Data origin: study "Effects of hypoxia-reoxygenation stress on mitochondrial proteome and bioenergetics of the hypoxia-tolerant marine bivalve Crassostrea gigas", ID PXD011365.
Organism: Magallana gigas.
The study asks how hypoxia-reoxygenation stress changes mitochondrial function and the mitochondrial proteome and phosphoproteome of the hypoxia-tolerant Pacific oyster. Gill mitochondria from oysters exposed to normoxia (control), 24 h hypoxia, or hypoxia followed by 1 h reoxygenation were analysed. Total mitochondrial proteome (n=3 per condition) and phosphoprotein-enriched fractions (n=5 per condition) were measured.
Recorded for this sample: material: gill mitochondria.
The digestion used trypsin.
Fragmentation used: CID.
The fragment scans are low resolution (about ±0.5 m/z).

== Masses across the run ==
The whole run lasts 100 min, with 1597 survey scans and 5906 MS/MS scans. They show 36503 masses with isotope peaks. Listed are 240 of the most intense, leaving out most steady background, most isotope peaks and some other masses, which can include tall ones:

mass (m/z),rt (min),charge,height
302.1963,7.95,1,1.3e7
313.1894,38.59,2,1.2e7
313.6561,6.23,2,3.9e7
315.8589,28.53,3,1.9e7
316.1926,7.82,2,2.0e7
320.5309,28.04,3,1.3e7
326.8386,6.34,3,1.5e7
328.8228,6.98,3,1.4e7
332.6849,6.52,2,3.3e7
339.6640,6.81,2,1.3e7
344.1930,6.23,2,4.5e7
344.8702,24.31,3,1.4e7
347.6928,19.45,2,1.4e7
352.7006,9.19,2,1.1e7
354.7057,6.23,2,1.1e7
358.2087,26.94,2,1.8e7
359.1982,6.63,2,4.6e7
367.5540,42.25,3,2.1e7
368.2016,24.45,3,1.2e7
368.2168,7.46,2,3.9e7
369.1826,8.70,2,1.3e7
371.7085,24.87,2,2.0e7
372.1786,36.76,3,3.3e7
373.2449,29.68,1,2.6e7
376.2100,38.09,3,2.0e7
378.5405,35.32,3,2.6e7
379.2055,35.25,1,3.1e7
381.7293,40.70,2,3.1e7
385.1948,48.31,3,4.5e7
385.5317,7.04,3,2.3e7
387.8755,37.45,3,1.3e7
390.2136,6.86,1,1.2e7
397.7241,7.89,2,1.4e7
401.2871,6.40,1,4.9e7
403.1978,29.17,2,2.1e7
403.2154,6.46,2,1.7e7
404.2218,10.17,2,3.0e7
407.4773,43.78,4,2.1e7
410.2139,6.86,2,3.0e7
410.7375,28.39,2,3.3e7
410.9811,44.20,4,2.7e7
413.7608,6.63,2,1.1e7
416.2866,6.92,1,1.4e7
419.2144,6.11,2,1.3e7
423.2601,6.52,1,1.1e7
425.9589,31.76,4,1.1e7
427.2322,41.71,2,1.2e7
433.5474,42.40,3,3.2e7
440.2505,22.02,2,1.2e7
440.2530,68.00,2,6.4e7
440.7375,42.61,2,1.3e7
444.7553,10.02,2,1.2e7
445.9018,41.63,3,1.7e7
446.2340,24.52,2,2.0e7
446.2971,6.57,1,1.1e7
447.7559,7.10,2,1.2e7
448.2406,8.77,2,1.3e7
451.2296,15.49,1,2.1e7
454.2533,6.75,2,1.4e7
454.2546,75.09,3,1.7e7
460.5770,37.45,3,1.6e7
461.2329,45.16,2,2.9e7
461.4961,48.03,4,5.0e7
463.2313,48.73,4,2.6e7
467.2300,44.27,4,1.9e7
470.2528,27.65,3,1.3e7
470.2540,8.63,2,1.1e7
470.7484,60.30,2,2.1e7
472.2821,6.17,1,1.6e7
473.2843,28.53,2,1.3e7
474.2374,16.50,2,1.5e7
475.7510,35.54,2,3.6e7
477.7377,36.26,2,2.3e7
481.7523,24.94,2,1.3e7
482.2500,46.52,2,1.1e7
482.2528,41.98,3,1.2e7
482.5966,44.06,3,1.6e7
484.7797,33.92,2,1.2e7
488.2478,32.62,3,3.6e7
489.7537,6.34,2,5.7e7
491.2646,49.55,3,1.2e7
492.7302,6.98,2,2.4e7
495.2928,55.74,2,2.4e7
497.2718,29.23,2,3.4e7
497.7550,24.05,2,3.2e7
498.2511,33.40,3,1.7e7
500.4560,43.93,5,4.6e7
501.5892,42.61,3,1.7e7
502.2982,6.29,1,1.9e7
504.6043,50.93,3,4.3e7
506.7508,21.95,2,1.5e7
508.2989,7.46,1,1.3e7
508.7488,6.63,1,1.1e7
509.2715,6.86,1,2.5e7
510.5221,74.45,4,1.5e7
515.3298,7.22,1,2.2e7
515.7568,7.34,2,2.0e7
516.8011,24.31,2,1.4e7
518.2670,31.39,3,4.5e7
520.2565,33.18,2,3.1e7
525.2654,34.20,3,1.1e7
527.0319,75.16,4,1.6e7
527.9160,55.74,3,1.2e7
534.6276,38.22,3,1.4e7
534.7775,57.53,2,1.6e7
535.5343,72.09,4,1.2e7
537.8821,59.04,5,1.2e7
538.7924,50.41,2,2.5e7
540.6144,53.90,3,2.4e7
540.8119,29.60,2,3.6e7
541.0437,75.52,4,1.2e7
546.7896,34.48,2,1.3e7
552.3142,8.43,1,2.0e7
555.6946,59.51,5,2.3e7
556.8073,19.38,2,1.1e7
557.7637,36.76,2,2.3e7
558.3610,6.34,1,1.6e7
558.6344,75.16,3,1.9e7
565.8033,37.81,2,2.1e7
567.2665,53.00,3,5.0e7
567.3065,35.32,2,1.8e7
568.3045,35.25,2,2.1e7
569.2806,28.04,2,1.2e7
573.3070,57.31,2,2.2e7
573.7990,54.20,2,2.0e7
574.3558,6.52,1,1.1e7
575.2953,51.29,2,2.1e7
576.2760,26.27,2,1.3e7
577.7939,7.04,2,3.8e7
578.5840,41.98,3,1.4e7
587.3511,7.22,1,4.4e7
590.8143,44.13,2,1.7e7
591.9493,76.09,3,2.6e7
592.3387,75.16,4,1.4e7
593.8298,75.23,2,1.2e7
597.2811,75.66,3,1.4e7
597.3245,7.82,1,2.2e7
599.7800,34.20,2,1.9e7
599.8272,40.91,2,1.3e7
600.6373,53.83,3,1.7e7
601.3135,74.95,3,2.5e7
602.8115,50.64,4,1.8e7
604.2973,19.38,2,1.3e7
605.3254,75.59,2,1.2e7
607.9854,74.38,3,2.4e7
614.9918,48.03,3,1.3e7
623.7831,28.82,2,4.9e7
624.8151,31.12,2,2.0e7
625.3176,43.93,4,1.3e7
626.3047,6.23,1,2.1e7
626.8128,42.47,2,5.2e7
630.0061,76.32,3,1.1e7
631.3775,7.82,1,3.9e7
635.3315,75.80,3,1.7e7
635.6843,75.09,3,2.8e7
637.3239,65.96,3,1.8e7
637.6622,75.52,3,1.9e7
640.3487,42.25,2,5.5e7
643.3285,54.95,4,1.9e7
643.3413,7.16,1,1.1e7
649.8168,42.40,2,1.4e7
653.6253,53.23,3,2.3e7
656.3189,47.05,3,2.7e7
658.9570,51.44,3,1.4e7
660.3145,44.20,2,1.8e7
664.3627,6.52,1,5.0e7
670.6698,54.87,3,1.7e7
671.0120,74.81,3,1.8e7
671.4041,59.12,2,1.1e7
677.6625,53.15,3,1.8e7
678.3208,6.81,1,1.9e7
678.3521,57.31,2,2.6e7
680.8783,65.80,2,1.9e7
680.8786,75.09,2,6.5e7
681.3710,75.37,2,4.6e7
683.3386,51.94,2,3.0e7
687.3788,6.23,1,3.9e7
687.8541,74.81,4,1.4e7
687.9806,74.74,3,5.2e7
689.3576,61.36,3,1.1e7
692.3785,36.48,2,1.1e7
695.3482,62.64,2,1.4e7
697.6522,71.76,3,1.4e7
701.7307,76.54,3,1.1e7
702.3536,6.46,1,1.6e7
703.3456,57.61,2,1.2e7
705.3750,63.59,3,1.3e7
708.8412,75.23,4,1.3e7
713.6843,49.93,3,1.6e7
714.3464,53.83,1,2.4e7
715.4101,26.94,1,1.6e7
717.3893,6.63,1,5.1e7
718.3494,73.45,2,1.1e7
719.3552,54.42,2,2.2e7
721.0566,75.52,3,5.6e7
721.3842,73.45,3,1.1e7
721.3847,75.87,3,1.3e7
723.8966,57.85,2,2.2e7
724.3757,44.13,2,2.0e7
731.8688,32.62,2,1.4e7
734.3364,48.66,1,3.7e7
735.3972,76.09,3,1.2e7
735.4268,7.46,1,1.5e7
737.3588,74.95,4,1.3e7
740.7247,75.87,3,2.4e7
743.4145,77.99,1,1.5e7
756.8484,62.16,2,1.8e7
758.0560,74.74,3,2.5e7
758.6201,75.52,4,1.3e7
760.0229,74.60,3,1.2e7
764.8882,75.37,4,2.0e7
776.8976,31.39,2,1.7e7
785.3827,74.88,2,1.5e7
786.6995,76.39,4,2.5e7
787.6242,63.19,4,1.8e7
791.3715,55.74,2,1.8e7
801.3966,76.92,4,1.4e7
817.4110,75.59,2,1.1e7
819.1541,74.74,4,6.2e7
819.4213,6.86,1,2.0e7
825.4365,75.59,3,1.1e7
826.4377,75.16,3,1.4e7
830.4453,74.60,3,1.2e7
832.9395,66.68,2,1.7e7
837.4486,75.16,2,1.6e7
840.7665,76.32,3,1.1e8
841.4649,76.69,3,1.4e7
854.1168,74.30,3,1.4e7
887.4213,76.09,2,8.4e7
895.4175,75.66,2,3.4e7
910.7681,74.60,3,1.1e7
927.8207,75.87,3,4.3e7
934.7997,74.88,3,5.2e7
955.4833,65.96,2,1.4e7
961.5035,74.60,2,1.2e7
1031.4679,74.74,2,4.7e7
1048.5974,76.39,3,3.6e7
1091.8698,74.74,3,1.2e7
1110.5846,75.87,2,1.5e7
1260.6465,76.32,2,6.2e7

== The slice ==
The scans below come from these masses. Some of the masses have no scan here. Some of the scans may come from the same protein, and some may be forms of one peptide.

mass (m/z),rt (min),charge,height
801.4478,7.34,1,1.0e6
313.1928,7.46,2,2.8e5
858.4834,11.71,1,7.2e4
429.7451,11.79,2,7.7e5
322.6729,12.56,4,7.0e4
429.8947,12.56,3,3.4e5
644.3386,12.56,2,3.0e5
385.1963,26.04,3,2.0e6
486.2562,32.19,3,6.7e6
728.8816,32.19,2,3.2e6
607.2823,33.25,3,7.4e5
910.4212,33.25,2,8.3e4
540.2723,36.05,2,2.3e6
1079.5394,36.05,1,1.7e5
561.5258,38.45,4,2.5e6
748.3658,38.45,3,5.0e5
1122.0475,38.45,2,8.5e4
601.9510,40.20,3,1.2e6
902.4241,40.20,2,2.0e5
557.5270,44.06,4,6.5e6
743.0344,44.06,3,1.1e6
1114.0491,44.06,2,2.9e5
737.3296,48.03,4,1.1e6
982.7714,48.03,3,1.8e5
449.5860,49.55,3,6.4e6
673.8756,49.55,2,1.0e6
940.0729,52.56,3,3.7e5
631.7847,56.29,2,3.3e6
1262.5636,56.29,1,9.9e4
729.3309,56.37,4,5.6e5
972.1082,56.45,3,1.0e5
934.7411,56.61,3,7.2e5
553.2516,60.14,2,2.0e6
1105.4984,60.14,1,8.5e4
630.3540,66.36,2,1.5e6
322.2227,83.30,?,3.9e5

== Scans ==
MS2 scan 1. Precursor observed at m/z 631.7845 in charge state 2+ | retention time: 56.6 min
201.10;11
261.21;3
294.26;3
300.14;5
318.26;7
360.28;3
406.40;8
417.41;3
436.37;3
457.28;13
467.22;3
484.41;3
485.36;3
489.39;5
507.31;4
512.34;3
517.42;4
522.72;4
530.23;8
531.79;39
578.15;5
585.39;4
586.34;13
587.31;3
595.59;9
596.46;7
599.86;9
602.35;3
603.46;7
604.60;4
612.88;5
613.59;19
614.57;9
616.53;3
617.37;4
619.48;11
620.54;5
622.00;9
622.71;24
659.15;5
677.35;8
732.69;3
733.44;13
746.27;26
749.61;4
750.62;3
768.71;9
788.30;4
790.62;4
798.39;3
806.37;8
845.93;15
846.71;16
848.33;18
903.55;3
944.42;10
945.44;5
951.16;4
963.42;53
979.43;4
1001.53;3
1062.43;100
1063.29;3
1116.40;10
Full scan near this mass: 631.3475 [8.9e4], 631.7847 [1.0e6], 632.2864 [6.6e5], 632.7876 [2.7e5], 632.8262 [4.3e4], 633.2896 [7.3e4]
Top hit: SIVDDFEYM(ox)K [99%]
Matched peaks: 1062.43 [y8], 963.42 [y7], 531.79 [y8++], 622.71 [p-H2O++], 848.33 [y6], 457.28 [y3], 733.44 [y5], 586.34 [y4], 201.10 [b2], 1116.40 [b9], 677.35 [b6], 530.23 [b5], 806.37 [b7], 300.14 [b3], 788.30 [b7-H2O], 512.34 [b5-H2O], 1063.29 [y8 isotope], 294.26 [y2], 587.31 [y4 isotope]

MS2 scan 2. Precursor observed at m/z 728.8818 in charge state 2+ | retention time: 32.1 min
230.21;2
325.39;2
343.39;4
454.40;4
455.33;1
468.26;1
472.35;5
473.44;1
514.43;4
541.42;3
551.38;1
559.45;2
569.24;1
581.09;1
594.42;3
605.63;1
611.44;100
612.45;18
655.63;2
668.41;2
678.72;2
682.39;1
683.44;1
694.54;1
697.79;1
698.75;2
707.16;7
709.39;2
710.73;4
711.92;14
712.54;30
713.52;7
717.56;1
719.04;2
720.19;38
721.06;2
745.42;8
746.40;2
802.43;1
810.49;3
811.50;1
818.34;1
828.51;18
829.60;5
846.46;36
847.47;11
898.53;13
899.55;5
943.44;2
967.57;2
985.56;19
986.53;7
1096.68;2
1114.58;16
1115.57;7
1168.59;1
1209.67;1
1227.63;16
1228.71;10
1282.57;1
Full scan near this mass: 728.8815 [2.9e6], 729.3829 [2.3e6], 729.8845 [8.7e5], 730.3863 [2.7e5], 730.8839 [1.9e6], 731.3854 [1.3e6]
Top hit: TKIESWTPPQNR [99%]
Matched peaks: 611.44 [y5], 720.19 [p-H2O++], 846.46 [b7], 712.54 [y6], 985.56 [y8], 828.51 [b7-H2O], 612.45 [y5 isotope], 1227.63 [y10], 1114.58 [y9], 898.53 [y7], 847.47 [b7 isotope], 1228.71 [y10 isotope], 745.42 [b6], 713.52 [y6 isotope], 986.53 [y8 isotope], 1115.57 [y9 isotope], 472.35 [b4], 899.55 [y7 isotope], 514.43 [y4], 454.40 [b4-H2O], 343.39 [b3], 594.42 [y5-NH3], 541.42 [b5-H2O], 746.40 [b6 isotope], 230.21 [b2], 559.45 [b5], 325.39 [b3-H2O], 473.44 [b4 isotope]

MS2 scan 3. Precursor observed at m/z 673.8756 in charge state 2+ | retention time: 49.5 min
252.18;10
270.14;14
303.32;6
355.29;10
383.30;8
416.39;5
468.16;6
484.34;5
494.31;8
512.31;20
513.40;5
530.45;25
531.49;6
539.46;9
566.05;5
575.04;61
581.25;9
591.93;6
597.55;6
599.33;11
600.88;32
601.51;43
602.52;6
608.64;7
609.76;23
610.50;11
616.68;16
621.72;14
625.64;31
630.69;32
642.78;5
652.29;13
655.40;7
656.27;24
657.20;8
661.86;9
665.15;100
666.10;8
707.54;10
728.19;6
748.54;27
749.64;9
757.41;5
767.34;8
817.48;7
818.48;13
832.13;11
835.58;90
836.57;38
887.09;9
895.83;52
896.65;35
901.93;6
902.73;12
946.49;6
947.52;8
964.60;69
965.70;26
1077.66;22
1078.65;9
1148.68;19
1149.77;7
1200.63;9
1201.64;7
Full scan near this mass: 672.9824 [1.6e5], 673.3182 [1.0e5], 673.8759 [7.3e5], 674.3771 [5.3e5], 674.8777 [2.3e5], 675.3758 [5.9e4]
Top hit: PTALESFANLRK [99%]
Matched peaks: 665.15 [p-H2O++], 835.58 [y7], 964.60 [y8], 575.04 [y10++], 601.51 [y5], 836.57 [y7 isotope], 600.88 [b11++], 625.64 [y11++], 748.54 [y6], 965.70 [y8 isotope], 530.45 [y4], 1077.66 [y9], 512.31 [b5], 1148.68 [y10], 270.14 [b3], 818.48 [y7-NH3], 599.33 [b6], 252.18 [b3-H2O], 355.29 [a4], 1200.63 [b11], 1078.65 [y9 isotope], 749.64 [y6 isotope], 539.46 [y9++], 383.30 [b4], 494.31 [b5-H2O], 947.52 [y8-NH3], 1149.77 [y10 isotope], 1201.64 [b11 isotope], 817.48 [b8], 946.49 [y8-H2O], 303.32 [y2], 602.52 [y5 isotope], 531.49 [y4 isotope], 484.34 [a5], 416.39 [y3], 566.05 [y10-H2O++]

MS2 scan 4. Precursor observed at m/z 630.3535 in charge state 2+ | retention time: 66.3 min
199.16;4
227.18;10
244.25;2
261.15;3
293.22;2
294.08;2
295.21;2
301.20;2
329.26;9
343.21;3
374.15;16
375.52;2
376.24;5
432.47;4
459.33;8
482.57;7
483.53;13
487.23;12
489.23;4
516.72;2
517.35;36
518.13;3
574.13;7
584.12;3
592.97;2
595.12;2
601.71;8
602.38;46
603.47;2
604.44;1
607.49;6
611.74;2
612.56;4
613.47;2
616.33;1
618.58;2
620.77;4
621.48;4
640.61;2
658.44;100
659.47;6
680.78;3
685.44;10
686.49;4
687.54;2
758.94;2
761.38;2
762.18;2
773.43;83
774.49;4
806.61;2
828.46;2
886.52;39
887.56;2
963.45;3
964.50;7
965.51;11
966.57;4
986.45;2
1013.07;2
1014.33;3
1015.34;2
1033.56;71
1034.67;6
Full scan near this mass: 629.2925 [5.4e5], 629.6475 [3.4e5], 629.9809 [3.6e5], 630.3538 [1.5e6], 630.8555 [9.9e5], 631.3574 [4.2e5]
Top hit: ILFLDPEGTVR [99%]
Matched peaks: 658.44 [y6], 773.43 [y7], 1033.56 [y9], 602.38 [b5], 886.52 [y8], 517.35 [y9++], 374.15 [b3], 487.23 [b4], 227.18 [b2], 459.33 [a4], 659.47 [y6 isotope], 1034.67 [y9 isotope], 199.16 [a2], 774.49 [y7 isotope], 621.48 [p-H2O++], 828.46 [b7], 603.47 [b5 isotope], 887.56 [y8 isotope]

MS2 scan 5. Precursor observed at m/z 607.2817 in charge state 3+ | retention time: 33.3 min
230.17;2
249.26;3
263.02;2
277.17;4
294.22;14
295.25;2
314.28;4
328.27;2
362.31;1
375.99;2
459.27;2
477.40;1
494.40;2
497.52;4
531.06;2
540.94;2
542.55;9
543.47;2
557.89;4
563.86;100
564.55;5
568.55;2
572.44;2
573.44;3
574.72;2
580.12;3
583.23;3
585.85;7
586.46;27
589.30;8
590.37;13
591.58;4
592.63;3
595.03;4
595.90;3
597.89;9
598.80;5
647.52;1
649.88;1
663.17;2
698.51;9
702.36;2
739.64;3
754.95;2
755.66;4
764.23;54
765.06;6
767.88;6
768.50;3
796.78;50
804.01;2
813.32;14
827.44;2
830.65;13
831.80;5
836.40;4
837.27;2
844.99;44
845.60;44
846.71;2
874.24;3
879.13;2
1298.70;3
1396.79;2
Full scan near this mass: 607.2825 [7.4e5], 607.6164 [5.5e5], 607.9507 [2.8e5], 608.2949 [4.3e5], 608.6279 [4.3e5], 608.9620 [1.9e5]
Top hit: MPGGGQSPDREVSLDM(ox)K [99%]
Matched peaks: 563.86 [y16+++], 764.23 [b15++], 796.78 [y15++], 844.99 [y16++], 294.22 [y2], 767.88 [y14++], 277.17 [y2-NH3], 497.52 [y8++], 739.64 [y13++], 1298.70 [b13], 754.95 [b15-H2O++], 827.44 [b9]

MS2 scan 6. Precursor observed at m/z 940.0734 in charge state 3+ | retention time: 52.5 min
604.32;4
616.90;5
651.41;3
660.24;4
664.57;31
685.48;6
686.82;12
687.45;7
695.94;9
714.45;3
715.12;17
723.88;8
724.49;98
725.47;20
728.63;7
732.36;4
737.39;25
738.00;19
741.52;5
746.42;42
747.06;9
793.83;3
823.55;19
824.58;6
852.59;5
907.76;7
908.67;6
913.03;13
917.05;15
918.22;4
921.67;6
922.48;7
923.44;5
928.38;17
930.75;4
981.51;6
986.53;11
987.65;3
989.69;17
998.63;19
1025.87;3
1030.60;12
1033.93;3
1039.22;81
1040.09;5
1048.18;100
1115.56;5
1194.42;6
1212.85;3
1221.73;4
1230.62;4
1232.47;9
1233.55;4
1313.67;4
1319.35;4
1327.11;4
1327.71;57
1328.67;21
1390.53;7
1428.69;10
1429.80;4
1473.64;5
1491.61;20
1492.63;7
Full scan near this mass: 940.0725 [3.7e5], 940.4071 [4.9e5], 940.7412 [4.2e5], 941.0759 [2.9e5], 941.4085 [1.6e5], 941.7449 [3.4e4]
Top hit: WM(ox)M(ox)EHEENLSATPDEYVPYSTTR [98%]
Matched peaks: 1048.18 [b17++], 724.49 [y6], 1039.22 [b17-H2O++], 1327.71 [y11], 746.42 [b12++], 664.57 [y11++], 737.39 [b12-H2O++ or y19+++], 1328.67 [y11 isotope], 725.47 [y6 isotope], 1491.61 [b12], 998.63 [b16++], 823.55 [y7], 715.12 [y12++], 989.69 [b16-H2O++], 917.05 [b15++], 686.82 [b11-H2O++], 986.53 [y8], 1428.69 [y12], 1232.47 [b9], 695.94 [b11++], 1492.63 [b12 isotope], 1390.53 [b11], 824.58 [y7 isotope], 1473.64 [b12-H2O], 616.90 [b9++], 1115.56 [y9], 852.59 [b14++], 1233.55 [b9 isotope], 1429.80 [y12 isotope], 1230.62 [y10], 660.24 [b10++], 1221.73 [b20++], 793.83 [y14++], 987.65 [y8 isotope]

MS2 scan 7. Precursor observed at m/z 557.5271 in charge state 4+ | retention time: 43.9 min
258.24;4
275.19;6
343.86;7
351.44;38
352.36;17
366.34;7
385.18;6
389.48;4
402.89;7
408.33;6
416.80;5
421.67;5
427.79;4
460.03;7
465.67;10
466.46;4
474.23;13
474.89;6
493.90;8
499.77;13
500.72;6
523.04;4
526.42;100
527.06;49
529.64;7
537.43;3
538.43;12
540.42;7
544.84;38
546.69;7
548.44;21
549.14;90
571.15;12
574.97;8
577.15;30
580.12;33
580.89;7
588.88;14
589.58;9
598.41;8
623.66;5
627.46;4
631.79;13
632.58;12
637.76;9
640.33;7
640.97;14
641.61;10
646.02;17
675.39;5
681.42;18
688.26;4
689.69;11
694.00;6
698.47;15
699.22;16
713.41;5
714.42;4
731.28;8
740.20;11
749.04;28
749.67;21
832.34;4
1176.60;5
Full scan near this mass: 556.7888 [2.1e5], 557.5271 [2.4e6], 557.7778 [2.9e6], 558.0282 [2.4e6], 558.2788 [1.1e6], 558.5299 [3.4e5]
Top hit: WMHYITDQTPVEKPPEQK [99%]
Matched peaks: 526.42 [y9++], 351.44 [y9+++], 577.15 [y10++], 749.04 [y13++], 698.47 [y12++], 588.88 [b9++], 640.97 [y11++], 499.77 [y13+++], 474.23 [b7++], 538.43 [b8++], 637.76 [b10++ or y16+++], 731.28 [b5], 598.41 [y5], 366.34 [b5++], 275.19 [y2], 1176.60 [b9], 416.80 [b6++], 713.41 [b5-H2O], 832.34 [b6], 258.24 [y2-NH3]

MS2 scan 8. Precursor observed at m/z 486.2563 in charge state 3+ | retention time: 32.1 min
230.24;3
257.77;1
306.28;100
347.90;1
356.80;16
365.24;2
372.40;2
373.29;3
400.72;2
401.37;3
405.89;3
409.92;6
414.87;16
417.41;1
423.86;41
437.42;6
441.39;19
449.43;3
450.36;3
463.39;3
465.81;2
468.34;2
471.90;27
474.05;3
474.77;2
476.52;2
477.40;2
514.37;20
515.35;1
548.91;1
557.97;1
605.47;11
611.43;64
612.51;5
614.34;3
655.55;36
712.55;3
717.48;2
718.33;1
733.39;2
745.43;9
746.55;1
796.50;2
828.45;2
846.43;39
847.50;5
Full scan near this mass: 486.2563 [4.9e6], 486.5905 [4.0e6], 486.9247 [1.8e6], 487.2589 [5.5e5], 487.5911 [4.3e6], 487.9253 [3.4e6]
The same neutral mass as scan 2, at another charge and at about the same time. Recurring here: scan 2's b2, b6, b7, y4, y5 and y6.
Top hit: TKIESWTPPQNR [99%]
Matched peaks: 306.28 [y5++], 611.43 [y5], 423.86 [b7++], 846.43 [b7], 514.37 [y4], 414.87 [b7-H2O++], 356.80 [y6++], 605.47 [y10-H2O++], 745.43 [b6], 612.51 [y5 isotope], 847.50 [b7 isotope], 712.55 [y6], 614.34 [y10++], 463.39 [b8-H2O++], 373.29 [b6++], 230.24 [b2], 515.35 [y4 isotope], 746.55 [b6 isotope]

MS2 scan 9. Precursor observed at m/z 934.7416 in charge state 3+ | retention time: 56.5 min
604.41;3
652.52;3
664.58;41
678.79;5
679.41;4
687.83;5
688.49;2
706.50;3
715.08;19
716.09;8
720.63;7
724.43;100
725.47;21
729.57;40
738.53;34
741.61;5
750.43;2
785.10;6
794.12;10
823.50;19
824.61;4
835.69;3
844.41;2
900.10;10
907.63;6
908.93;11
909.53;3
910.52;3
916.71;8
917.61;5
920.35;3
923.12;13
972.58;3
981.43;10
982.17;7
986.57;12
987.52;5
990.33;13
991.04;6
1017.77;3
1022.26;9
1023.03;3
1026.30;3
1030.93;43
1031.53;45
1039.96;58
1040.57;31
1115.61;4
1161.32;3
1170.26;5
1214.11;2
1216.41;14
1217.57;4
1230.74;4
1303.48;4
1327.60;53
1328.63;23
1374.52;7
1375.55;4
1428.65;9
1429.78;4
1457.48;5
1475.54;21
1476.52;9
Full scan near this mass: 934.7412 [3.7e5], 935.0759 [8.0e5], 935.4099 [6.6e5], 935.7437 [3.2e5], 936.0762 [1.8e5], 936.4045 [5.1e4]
Against scan 6, the neutral mass is about 16.00 Da lighter. Recurring here: scan 6's y8, y9, y10, y11, y11++, y12, y12++ and y14++. Moved by the same mass, divided by the ion's charge: scan 6's b9 to 1216.41, b11 to 1374.52, b11++ to 687.83, b12 to 1475.54, b12++ to 738.53.
Top hit: WMM(ox)EHEENLSATPDEYVPYSTTR [55%]; WM(ox)MEHEENLSATPDEYVPYSTTR [45%]
The fragments leave the site open.
Matched peaks under the best match: 724.43 [y6], 1039.96 [b17++], 1327.60 [y11], 1030.93 [b17-H2O++], 664.58 [y11++], 729.57 [b12-H2O++], 738.53 [b12++], 1328.63 [y11 isotope], 725.47 [y6 isotope], 1475.54 [b12], 715.08 [y12++], 823.50 [y7], 1216.41 [b9], 990.33 [b16++], 986.57 [y8], 908.93 [b15++], 981.43 [b16-H2O++], 794.12 [y14++], 900.10 [b15-H2O++], 1428.65 [y12], 1476.52 [b12 isotope], 1374.52 [b11], 907.63 [y16++], 687.83 [b11++], 987.52 [y8 isotope], 1217.57 [b9 isotope], 1303.48 [b10], 1115.61 [y9], 1375.55 [b11 isotope], 1230.74 [y10], 1429.78 [y12 isotope], 824.61 [y7 isotope], 750.43 [y13++], 844.41 [b14++]

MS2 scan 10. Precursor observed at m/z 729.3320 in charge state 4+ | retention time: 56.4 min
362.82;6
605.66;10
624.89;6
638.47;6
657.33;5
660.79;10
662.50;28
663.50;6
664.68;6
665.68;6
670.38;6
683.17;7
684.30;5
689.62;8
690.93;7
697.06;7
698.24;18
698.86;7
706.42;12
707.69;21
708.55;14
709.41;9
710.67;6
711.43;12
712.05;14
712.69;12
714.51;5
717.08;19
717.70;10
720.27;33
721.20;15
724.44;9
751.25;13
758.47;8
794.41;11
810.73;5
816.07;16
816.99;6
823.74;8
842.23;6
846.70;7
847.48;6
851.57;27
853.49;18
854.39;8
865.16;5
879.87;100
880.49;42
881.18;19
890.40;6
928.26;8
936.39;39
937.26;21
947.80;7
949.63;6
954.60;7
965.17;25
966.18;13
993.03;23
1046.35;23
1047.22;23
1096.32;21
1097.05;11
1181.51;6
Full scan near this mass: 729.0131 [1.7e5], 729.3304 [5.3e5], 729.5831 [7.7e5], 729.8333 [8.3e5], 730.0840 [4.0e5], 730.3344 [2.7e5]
Relative to scan 6, the neutral mass is about 96.10 Da heavier. Shared peaks include that scan's y6. Moved by the same mass, divided by the ion's charge: scan 6's b15++ to 965.17 (b16++ here), b16++ to 1046.35 (b17++ here).
Top hit: KWMMEHEENLSATPDEYVPYSTTR [90%]
Matched peaks: 880.49 [b22+++], 965.17 [b16++], 1046.35 [b17++], 1096.32 [b18++ or y19-H2O++], 698.24 [b17+++], 724.44 [y6], 362.82 [y6++]

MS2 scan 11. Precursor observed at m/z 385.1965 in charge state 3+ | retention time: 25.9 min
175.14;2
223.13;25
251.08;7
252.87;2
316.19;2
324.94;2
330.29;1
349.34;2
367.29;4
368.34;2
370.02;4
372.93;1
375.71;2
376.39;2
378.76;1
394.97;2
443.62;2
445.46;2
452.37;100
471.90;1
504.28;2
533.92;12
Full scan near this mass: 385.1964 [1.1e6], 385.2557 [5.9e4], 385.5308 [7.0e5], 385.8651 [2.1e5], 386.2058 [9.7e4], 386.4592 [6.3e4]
Top hit: SYDELAKAEK [99%]
Matched peaks: 452.37 [y8++], 223.13 [a2], 533.92 [y9++], 251.08 [b2], 504.28 [b9++]

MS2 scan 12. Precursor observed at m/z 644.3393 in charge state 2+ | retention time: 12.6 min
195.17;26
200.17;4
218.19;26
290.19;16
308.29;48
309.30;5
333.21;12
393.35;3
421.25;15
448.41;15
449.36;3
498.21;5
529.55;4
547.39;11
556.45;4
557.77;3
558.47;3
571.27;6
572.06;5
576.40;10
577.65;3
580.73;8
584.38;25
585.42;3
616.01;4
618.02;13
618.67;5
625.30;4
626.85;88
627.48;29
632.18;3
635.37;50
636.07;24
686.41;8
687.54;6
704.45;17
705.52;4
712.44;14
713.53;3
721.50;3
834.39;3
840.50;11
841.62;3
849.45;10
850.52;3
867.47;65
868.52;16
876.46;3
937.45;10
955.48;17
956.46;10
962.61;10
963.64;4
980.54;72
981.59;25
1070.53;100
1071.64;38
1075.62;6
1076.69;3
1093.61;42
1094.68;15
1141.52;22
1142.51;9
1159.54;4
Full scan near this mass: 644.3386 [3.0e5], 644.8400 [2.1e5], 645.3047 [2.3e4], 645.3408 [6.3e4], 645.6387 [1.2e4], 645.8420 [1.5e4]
Top hit: GHILYQKDDAK [99%]
Matched peaks: 1070.53 [b9], 980.54 [y8], 867.47 [y7], 635.37 [p-H2O++], 308.29 [b3], 1093.61 [y9], 1071.64 [b9 isotope], 218.19 [y2], 195.17 [b2], 584.38 [b5], 981.59 [y8 isotope], 1141.52 [b10], 704.45 [y6], 955.48 [b8], 868.52 [y7 isotope], 290.19 [b3-H2O], 421.25 [b4], 448.41 [y4], 1094.68 [y9 isotope], 712.44 [b6], 333.21 [y3], 547.39 [y9++], 840.50 [b7], 576.40 [y5], 937.45 [b8-H2O], 962.61 [y8-H2O], 956.46 [b8 isotope], 849.45 [y7-H2O], 1142.51 [b10 isotope], 686.41 [y6-H2O], 1075.62 [y9-H2O], 616.01 [y10++], 200.17 [y2-H2O], 556.45 [a5], 963.64 [y8-H2O isotope], 705.52 [y6 isotope], 393.35 [a4], 841.62 [b7 isotope], 585.42 [b5 isotope], 713.53 [b6 isotope], 449.36 [y4 isotope], 558.47 [y5-H2O]

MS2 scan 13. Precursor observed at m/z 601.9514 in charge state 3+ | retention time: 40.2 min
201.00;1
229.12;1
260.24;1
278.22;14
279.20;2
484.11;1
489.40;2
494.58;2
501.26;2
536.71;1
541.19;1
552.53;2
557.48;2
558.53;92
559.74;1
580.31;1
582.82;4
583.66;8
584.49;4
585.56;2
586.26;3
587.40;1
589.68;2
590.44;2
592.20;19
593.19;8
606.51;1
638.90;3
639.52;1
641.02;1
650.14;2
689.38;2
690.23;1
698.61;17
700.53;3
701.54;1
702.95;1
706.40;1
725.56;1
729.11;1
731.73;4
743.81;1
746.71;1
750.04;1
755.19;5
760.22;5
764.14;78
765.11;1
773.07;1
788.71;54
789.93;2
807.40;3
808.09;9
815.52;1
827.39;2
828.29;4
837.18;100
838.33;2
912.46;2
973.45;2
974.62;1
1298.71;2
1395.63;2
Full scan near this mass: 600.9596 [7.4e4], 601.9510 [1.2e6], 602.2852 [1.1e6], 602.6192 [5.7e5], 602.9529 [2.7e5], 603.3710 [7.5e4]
Relative to scan 5, this peptide measures about 15.99 Da lighter. Recurring here: scan 5's b9, b13 and b15++. Moved by the same mass, divided by the ion's charge: that scan's y2 to 278.22, y13++ to 731.73, y14++ to 760.22, y15++ to 788.71, y16++ to 837.18.
Top hit: MPGGGQSPDREVSLDMK [99%]
Matched peaks: 837.18 [y16++], 558.53 [y16+++], 764.14 [b15++], 788.71 [y15++], 278.22 [y2], 760.22 [y14++], 731.73 [y13++], 586.26 [y10-H2O++], 638.90 [y11++], 650.14 [b13++], 1298.71 [b13], 827.39 [b9]

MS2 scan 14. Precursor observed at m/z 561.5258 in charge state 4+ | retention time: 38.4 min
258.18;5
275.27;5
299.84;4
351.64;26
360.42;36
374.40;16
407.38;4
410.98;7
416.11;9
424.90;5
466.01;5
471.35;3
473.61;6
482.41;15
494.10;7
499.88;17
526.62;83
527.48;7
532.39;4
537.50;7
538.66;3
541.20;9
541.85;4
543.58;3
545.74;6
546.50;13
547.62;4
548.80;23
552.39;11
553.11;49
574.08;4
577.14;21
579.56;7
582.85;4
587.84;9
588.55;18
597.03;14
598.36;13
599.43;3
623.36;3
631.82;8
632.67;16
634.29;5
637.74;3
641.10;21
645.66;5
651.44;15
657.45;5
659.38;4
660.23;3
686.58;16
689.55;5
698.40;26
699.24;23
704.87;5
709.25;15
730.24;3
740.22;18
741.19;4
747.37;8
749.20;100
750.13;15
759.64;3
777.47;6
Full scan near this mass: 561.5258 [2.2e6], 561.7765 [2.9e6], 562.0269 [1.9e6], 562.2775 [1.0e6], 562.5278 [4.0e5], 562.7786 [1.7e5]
Compared with scan 7, this peptide measures about 15.99 Da heavier. The peaks in common include scan 7's y2, y5, y9++, y10++, y11++, y12++, y13++ and y13+++. Moved by the same mass, divided by the ion's charge: scan 7's b5 to 747.37, b5++ to 374.40, b7++ to 482.41, b8++ to 546.50, b9++ to 597.03.
Top hit: WM(ox)HYITDQTPVEKPPEQK [98%]
Matched peaks: 749.20 [y13++], 526.62 [y9++], 698.40 [y12++], 641.10 [y11++], 577.14 [y10++], 499.88 [y13+++], 374.40 [b5++], 482.41 [b7++], 597.03 [b9++], 598.36 [y5], 546.50 [b8++], 587.84 [b9-H2O++], 747.37 [b5], 634.29 [b4], 275.27 [y2], 599.43 [y5 isotope]

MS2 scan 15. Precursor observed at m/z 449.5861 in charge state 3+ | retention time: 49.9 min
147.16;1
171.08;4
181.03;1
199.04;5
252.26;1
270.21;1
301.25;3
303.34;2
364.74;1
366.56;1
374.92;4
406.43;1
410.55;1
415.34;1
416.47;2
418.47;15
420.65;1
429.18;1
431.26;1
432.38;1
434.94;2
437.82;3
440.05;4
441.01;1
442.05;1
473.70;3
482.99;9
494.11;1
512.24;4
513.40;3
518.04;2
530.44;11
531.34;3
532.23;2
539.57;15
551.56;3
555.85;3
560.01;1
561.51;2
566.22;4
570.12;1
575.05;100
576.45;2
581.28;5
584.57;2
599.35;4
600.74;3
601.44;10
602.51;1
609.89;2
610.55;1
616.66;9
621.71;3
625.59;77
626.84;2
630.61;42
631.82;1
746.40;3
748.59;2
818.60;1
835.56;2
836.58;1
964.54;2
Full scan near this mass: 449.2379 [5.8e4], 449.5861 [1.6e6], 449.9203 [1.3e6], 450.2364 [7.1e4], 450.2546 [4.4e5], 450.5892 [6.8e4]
The same neutral mass as scan 3, in a different charge state and at about the same time. Shared peaks include scan 3's y3, y4, y5, y7, y8, y9++, y10++ and y11++.
Top hit: PTALESFANLRK [99%]
Matched peaks: 575.05 [y10++], 625.59 [y11++], 539.57 [y9++], 418.47 [y7++], 530.44 [y4], 601.44 [y5], 482.99 [y8++], 616.66 [y11-H2O++], 199.04 [b2], 581.28 [b6-H2O], 599.35 [b6], 171.08 [a2], 512.24 [b5], 374.92 [y6++], 746.40 [b7], 301.25 [y5++], 531.34 [y4 isotope], 416.47 [y3], 835.56 [y7], 964.54 [y8], 836.58 [y7 isotope], 602.51 [y5 isotope]

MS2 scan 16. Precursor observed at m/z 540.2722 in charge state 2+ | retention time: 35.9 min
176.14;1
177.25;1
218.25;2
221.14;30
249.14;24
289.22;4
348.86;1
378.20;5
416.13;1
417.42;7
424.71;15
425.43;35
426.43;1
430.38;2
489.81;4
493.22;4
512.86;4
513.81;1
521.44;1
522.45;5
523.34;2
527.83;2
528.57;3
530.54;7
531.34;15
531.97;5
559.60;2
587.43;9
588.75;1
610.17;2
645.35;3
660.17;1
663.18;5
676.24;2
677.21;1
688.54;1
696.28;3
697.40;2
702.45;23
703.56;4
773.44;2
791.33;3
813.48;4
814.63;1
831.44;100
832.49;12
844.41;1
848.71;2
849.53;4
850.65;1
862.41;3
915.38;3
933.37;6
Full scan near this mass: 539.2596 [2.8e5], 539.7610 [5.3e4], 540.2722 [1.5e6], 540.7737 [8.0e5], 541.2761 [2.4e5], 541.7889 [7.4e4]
Top hit: TFEDGLQAAK [99%]
Matched peaks: 831.44 [y8], 221.14 [a2], 249.14 [b2], 702.45 [y7], 531.34 [p-H2O++], 832.49 [y8 isotope], 587.43 [y6], 417.42 [y4], 933.37 [b9], 378.20 [b3], 663.18 [b6], 489.81 [y9++], 289.22 [y3], 493.22 [b4], 703.56 [y7 isotope], 813.48 [y8-H2O], 791.33 [b7], 862.41 [b8], 915.38 [b9-H2O], 645.35 [b6-H2O], 773.44 [b7-H2O], 814.63 [y8-H2O isotope]

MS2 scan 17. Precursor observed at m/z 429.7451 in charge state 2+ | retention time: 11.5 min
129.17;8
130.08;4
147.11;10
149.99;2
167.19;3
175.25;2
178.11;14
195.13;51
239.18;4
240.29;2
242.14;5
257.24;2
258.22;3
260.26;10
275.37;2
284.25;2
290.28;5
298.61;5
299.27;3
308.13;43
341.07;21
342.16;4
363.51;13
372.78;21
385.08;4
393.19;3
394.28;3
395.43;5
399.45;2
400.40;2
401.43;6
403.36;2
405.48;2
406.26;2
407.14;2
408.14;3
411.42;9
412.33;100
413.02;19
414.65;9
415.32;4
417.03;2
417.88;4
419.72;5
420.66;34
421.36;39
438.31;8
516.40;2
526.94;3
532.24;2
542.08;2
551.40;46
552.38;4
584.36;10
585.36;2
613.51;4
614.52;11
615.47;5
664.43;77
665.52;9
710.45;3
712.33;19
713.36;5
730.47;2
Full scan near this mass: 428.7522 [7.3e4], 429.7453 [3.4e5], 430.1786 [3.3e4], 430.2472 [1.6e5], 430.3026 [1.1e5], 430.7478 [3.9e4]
Relative to scan 12, this peptide measures about 429.19 Da lighter. Recurring here: that scan's b2, b3, b5 and b6. Shifted by that mass: scan 12's y5 to 147.11 (y1 here), y7 to 438.31 (y3 here), y8 to 551.40 (y4 here), y9 to 664.43 (y5 here).
Top hit: GHILYQK [99%]
Matched peaks: 664.43 [y5], 195.13 [b2], 551.40 [y4], 308.13 [b3], 420.66 [p-H2O++], 712.33 [b6], 178.11 [b2-NH3], 584.36 [b5], 147.11 [y1], 665.52 [y5 isotope], 438.31 [y3], 129.17 [y1-H2O], 713.36 [b6 isotope], 290.28 [b3-H2O], 552.38 [y4 isotope], 167.19 [a2], 258.22 [y2-NH3], 403.36 [b4-H2O], 257.24 [y2-H2O], 585.36 [b5 isotope]

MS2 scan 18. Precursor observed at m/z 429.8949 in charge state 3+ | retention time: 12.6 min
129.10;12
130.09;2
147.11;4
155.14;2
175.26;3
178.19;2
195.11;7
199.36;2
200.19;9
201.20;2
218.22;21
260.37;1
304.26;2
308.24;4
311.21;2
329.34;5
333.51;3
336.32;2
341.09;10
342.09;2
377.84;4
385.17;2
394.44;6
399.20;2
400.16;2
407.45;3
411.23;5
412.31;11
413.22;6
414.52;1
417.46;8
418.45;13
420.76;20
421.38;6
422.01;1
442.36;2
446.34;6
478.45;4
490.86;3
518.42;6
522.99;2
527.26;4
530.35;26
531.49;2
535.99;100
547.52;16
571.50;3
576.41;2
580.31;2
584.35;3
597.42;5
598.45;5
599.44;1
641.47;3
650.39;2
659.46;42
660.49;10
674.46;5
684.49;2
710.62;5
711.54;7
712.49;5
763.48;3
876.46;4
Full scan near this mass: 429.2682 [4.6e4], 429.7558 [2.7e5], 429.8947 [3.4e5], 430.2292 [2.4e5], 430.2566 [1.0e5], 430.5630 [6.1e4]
Same neutral mass as scan 12, in a different charge state and at about the same time. Shared peaks include scan 12's b2, b3, b4, b5, y2 and y9++.
Top hit: GHILYQKDDAK [99%]
Matched peaks: 535.99 [b9++], 218.22 [y2], 420.76 [b7++], 547.52 [y9++], 129.10 [y1-H2O], 200.19 [y2-H2O], 195.11 [b2], 421.38 [b4], 308.24 [b3], 147.11 [y1], 478.45 [b8++], 490.86 [y8++], 584.35 [b5], 571.50 [b10++]

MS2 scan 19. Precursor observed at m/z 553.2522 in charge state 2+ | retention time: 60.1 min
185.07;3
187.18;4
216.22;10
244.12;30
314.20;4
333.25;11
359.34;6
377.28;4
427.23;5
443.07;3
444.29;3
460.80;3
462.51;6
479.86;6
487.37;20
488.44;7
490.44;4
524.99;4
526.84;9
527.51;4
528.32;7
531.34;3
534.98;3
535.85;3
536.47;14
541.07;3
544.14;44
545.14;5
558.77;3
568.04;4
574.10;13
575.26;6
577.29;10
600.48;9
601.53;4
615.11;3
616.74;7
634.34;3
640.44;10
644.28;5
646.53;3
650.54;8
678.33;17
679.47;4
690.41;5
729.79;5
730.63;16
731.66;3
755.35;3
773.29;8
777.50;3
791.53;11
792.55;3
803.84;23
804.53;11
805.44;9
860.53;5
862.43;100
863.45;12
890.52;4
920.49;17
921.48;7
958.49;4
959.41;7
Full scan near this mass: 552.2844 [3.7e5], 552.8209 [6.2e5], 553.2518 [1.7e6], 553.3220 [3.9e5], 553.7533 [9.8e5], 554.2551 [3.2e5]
Top hit: GWGDDIEWK [99%]
Matched peaks: 862.43 [y7], 544.14 [p-H2O++], 244.12 [b2], 863.45 [y7 isotope], 333.25 [y2], 216.22 [a2], 805.44 [y6], 773.29 [b7], 959.41 [b8], 690.41 [y5], 644.28 [b6], 755.35 [b7-H2O], 531.34 [b5]

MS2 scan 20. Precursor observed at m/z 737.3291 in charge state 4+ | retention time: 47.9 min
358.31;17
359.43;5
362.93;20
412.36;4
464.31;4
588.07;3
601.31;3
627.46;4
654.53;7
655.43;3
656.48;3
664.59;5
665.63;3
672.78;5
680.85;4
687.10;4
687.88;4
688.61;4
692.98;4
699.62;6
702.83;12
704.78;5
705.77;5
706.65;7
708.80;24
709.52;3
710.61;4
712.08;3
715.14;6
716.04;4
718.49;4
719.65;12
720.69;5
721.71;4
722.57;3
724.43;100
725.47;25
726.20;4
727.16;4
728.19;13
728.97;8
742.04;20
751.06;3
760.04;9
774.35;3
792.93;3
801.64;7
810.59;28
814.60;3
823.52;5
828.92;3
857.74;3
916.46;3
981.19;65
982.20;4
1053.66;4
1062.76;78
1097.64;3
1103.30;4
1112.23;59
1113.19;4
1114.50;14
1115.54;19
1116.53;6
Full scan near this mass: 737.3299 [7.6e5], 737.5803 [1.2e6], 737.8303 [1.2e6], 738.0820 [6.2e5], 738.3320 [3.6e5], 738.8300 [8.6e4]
Relative to scan 10, this peptide measures about 31.99 Da heavier. The peaks in common include that scan's y6 and y6++. Moved by the same mass, divided by the ion's charge: that scan's b16++ to 981.19, b17++ to 1062.76, b17+++ to 708.80.
Top hit: KWM(ox)M(ox)EHEENLSATPDEYVPYSTTR [90%]
Matched peaks: 724.43 [y6], 1062.76 [b17++], 981.19 [b16++], 1112.23 [b18++], 810.59 [b13++], 725.47 [y6 isotope], 708.80 [b17+++], 362.93 [y6++], 1115.54 [y9], 760.04 [b12++], 823.52 [y7], 627.46 [y5], 464.31 [y4], 916.46 [b15++]

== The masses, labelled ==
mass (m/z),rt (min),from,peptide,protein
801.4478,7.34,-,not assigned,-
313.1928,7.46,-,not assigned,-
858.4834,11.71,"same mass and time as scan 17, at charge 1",GHILYQK,GOLD domain-containing protein (K1QBY6)
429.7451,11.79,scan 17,GHILYQK,GOLD domain-containing protein (K1QBY6)
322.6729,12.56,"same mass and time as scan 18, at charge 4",GHILYQKDDAK,GOLD domain-containing protein (K1QBY6)
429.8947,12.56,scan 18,GHILYQKDDAK,GOLD domain-containing protein (K1QBY6)
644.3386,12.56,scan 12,GHILYQKDDAK,GOLD domain-containing protein (K1QBY6)
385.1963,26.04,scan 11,SYDELAKAEK,GOLD domain-containing protein (K1QBY6)
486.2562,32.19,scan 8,TKIESWTPPQNR,NADH dehydrogenase [ubiquinone] 1 alpha subcomplex subunit 12 (K1QUC2)
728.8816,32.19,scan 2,TKIESWTPPQNR,NADH dehydrogenase [ubiquinone] 1 alpha subcomplex subunit 12 (K1QUC2)
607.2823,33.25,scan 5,MPGGGQSPDREVSLDM(ox)K,GOLD domain-containing protein (K1QBY6)
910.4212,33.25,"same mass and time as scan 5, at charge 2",MPGGGQSPDREVSLDM(ox)K,GOLD domain-containing protein (K1QBY6)
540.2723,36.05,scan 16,TFEDGLQAAK,Thioredoxin domain-containing protein 12 (A0A8W8MRQ9)
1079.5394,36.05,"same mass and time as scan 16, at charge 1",TFEDGLQAAK,Thioredoxin domain-containing protein 12 (A0A8W8MRQ9)
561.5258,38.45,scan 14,WM(ox)HYITDQTPVEKPPEQK,NADH dehydrogenase [ubiquinone] 1 alpha subcomplex subunit 12 (K1QUC2)
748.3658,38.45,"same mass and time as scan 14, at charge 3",WM(ox)HYITDQTPVEKPPEQK,NADH dehydrogenase [ubiquinone] 1 alpha subcomplex subunit 12 (K1QUC2)
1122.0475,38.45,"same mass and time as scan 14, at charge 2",WM(ox)HYITDQTPVEKPPEQK,NADH dehydrogenase [ubiquinone] 1 alpha subcomplex subunit 12 (K1QUC2)
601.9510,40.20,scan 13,MPGGGQSPDREVSLDMK,GOLD domain-containing protein (K1QBY6)
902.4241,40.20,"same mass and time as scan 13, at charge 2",MPGGGQSPDREVSLDMK,GOLD domain-containing protein (K1QBY6)
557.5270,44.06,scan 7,WMHYITDQTPVEKPPEQK,NADH dehydrogenase [ubiquinone] 1 alpha subcomplex subunit 12 (K1QUC2)
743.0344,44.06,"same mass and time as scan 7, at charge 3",WMHYITDQTPVEKPPEQK,NADH dehydrogenase [ubiquinone] 1 alpha subcomplex subunit 12 (K1QUC2)
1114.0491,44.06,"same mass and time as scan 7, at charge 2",WMHYITDQTPVEKPPEQK,NADH dehydrogenase [ubiquinone] 1 alpha subcomplex subunit 12 (K1QUC2)
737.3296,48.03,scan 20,KWM(ox)M(ox)EHEENLSATPDEYVPYSTTR,NADH dehydrogenase [ubiquinone] 1 alpha subcomplex subunit 12 (K1QUC2)
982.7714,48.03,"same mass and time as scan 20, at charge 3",KWM(ox)M(ox)EHEENLSATPDEYVPYSTTR,NADH dehydrogenase [ubiquinone] 1 alpha subcomplex subunit 12 (K1QUC2)
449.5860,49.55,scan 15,PTALESFANLRK,NADH dehydrogenase [ubiquinone] 1 alpha subcomplex subunit 12 (K1QUC2)
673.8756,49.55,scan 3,PTALESFANLRK,NADH dehydrogenase [ubiquinone] 1 alpha subcomplex subunit 12 (K1QUC2)
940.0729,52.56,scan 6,WM(ox)M(ox)EHEENLSATPDEYVPYSTTR,NADH dehydrogenase [ubiquinone] 1 alpha subcomplex subunit 12 (K1QUC2)
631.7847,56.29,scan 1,SIVDDFEYM(ox)K,GOLD domain-containing protein (K1QBY6)
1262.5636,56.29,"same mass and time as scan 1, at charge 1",SIVDDFEYM(ox)K,GOLD domain-containing protein (K1QBY6)
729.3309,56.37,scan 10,KWMMEHEENLSATPDEYVPYSTTR,NADH dehydrogenase [ubiquinone] 1 alpha subcomplex subunit 12 (K1QUC2)
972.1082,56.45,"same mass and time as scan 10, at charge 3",KWMMEHEENLSATPDEYVPYSTTR,NADH dehydrogenase [ubiquinone] 1 alpha subcomplex subunit 12 (K1QUC2)
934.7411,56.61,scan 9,WMM(ox)EHEENLSATPDEYVPYSTTR (site uncertain),NADH dehydrogenase [ubiquinone] 1 alpha subcomplex subunit 12 (K1QUC2)
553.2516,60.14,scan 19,GWGDDIEWK,Thioredoxin domain-containing protein 12 (A0A8W8MRQ9)
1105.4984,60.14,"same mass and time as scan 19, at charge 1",GWGDDIEWK,Thioredoxin domain-containing protein 12 (A0A8W8MRQ9)
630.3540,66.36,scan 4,ILFLDPEGTVR,Thioredoxin domain-containing protein 12 (A0A8W8MRQ9)
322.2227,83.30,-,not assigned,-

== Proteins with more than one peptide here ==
- Scans 1, 5, 11, 12, 13, 17 and 18: 5 peptides of GOLD domain-containing protein (CGI_10015076, K1QBY6, Magallana gigas). These scans cover residues 45-55, 77-93, 100-109 and 126-135 of its 185 residues.
- Scans 2, 3, 6, 7, 8, 9, 10, 14, 15 and 20: 5 peptides of NADH dehydrogenase [ubiquinone] 1 alpha subcomplex subunit 12 (CGI_10012715, K1QUC2, Magallana gigas). These scans cover residues 23-34 and 106-159 of its 159 residues.
- Scans 4, 16 and 19: 3 peptides of Thioredoxin domain-containing protein 12 (A0A8W8MRQ9, Magallana gigas). These scans cover residues 27-45 and 109-119 of its 168 residues.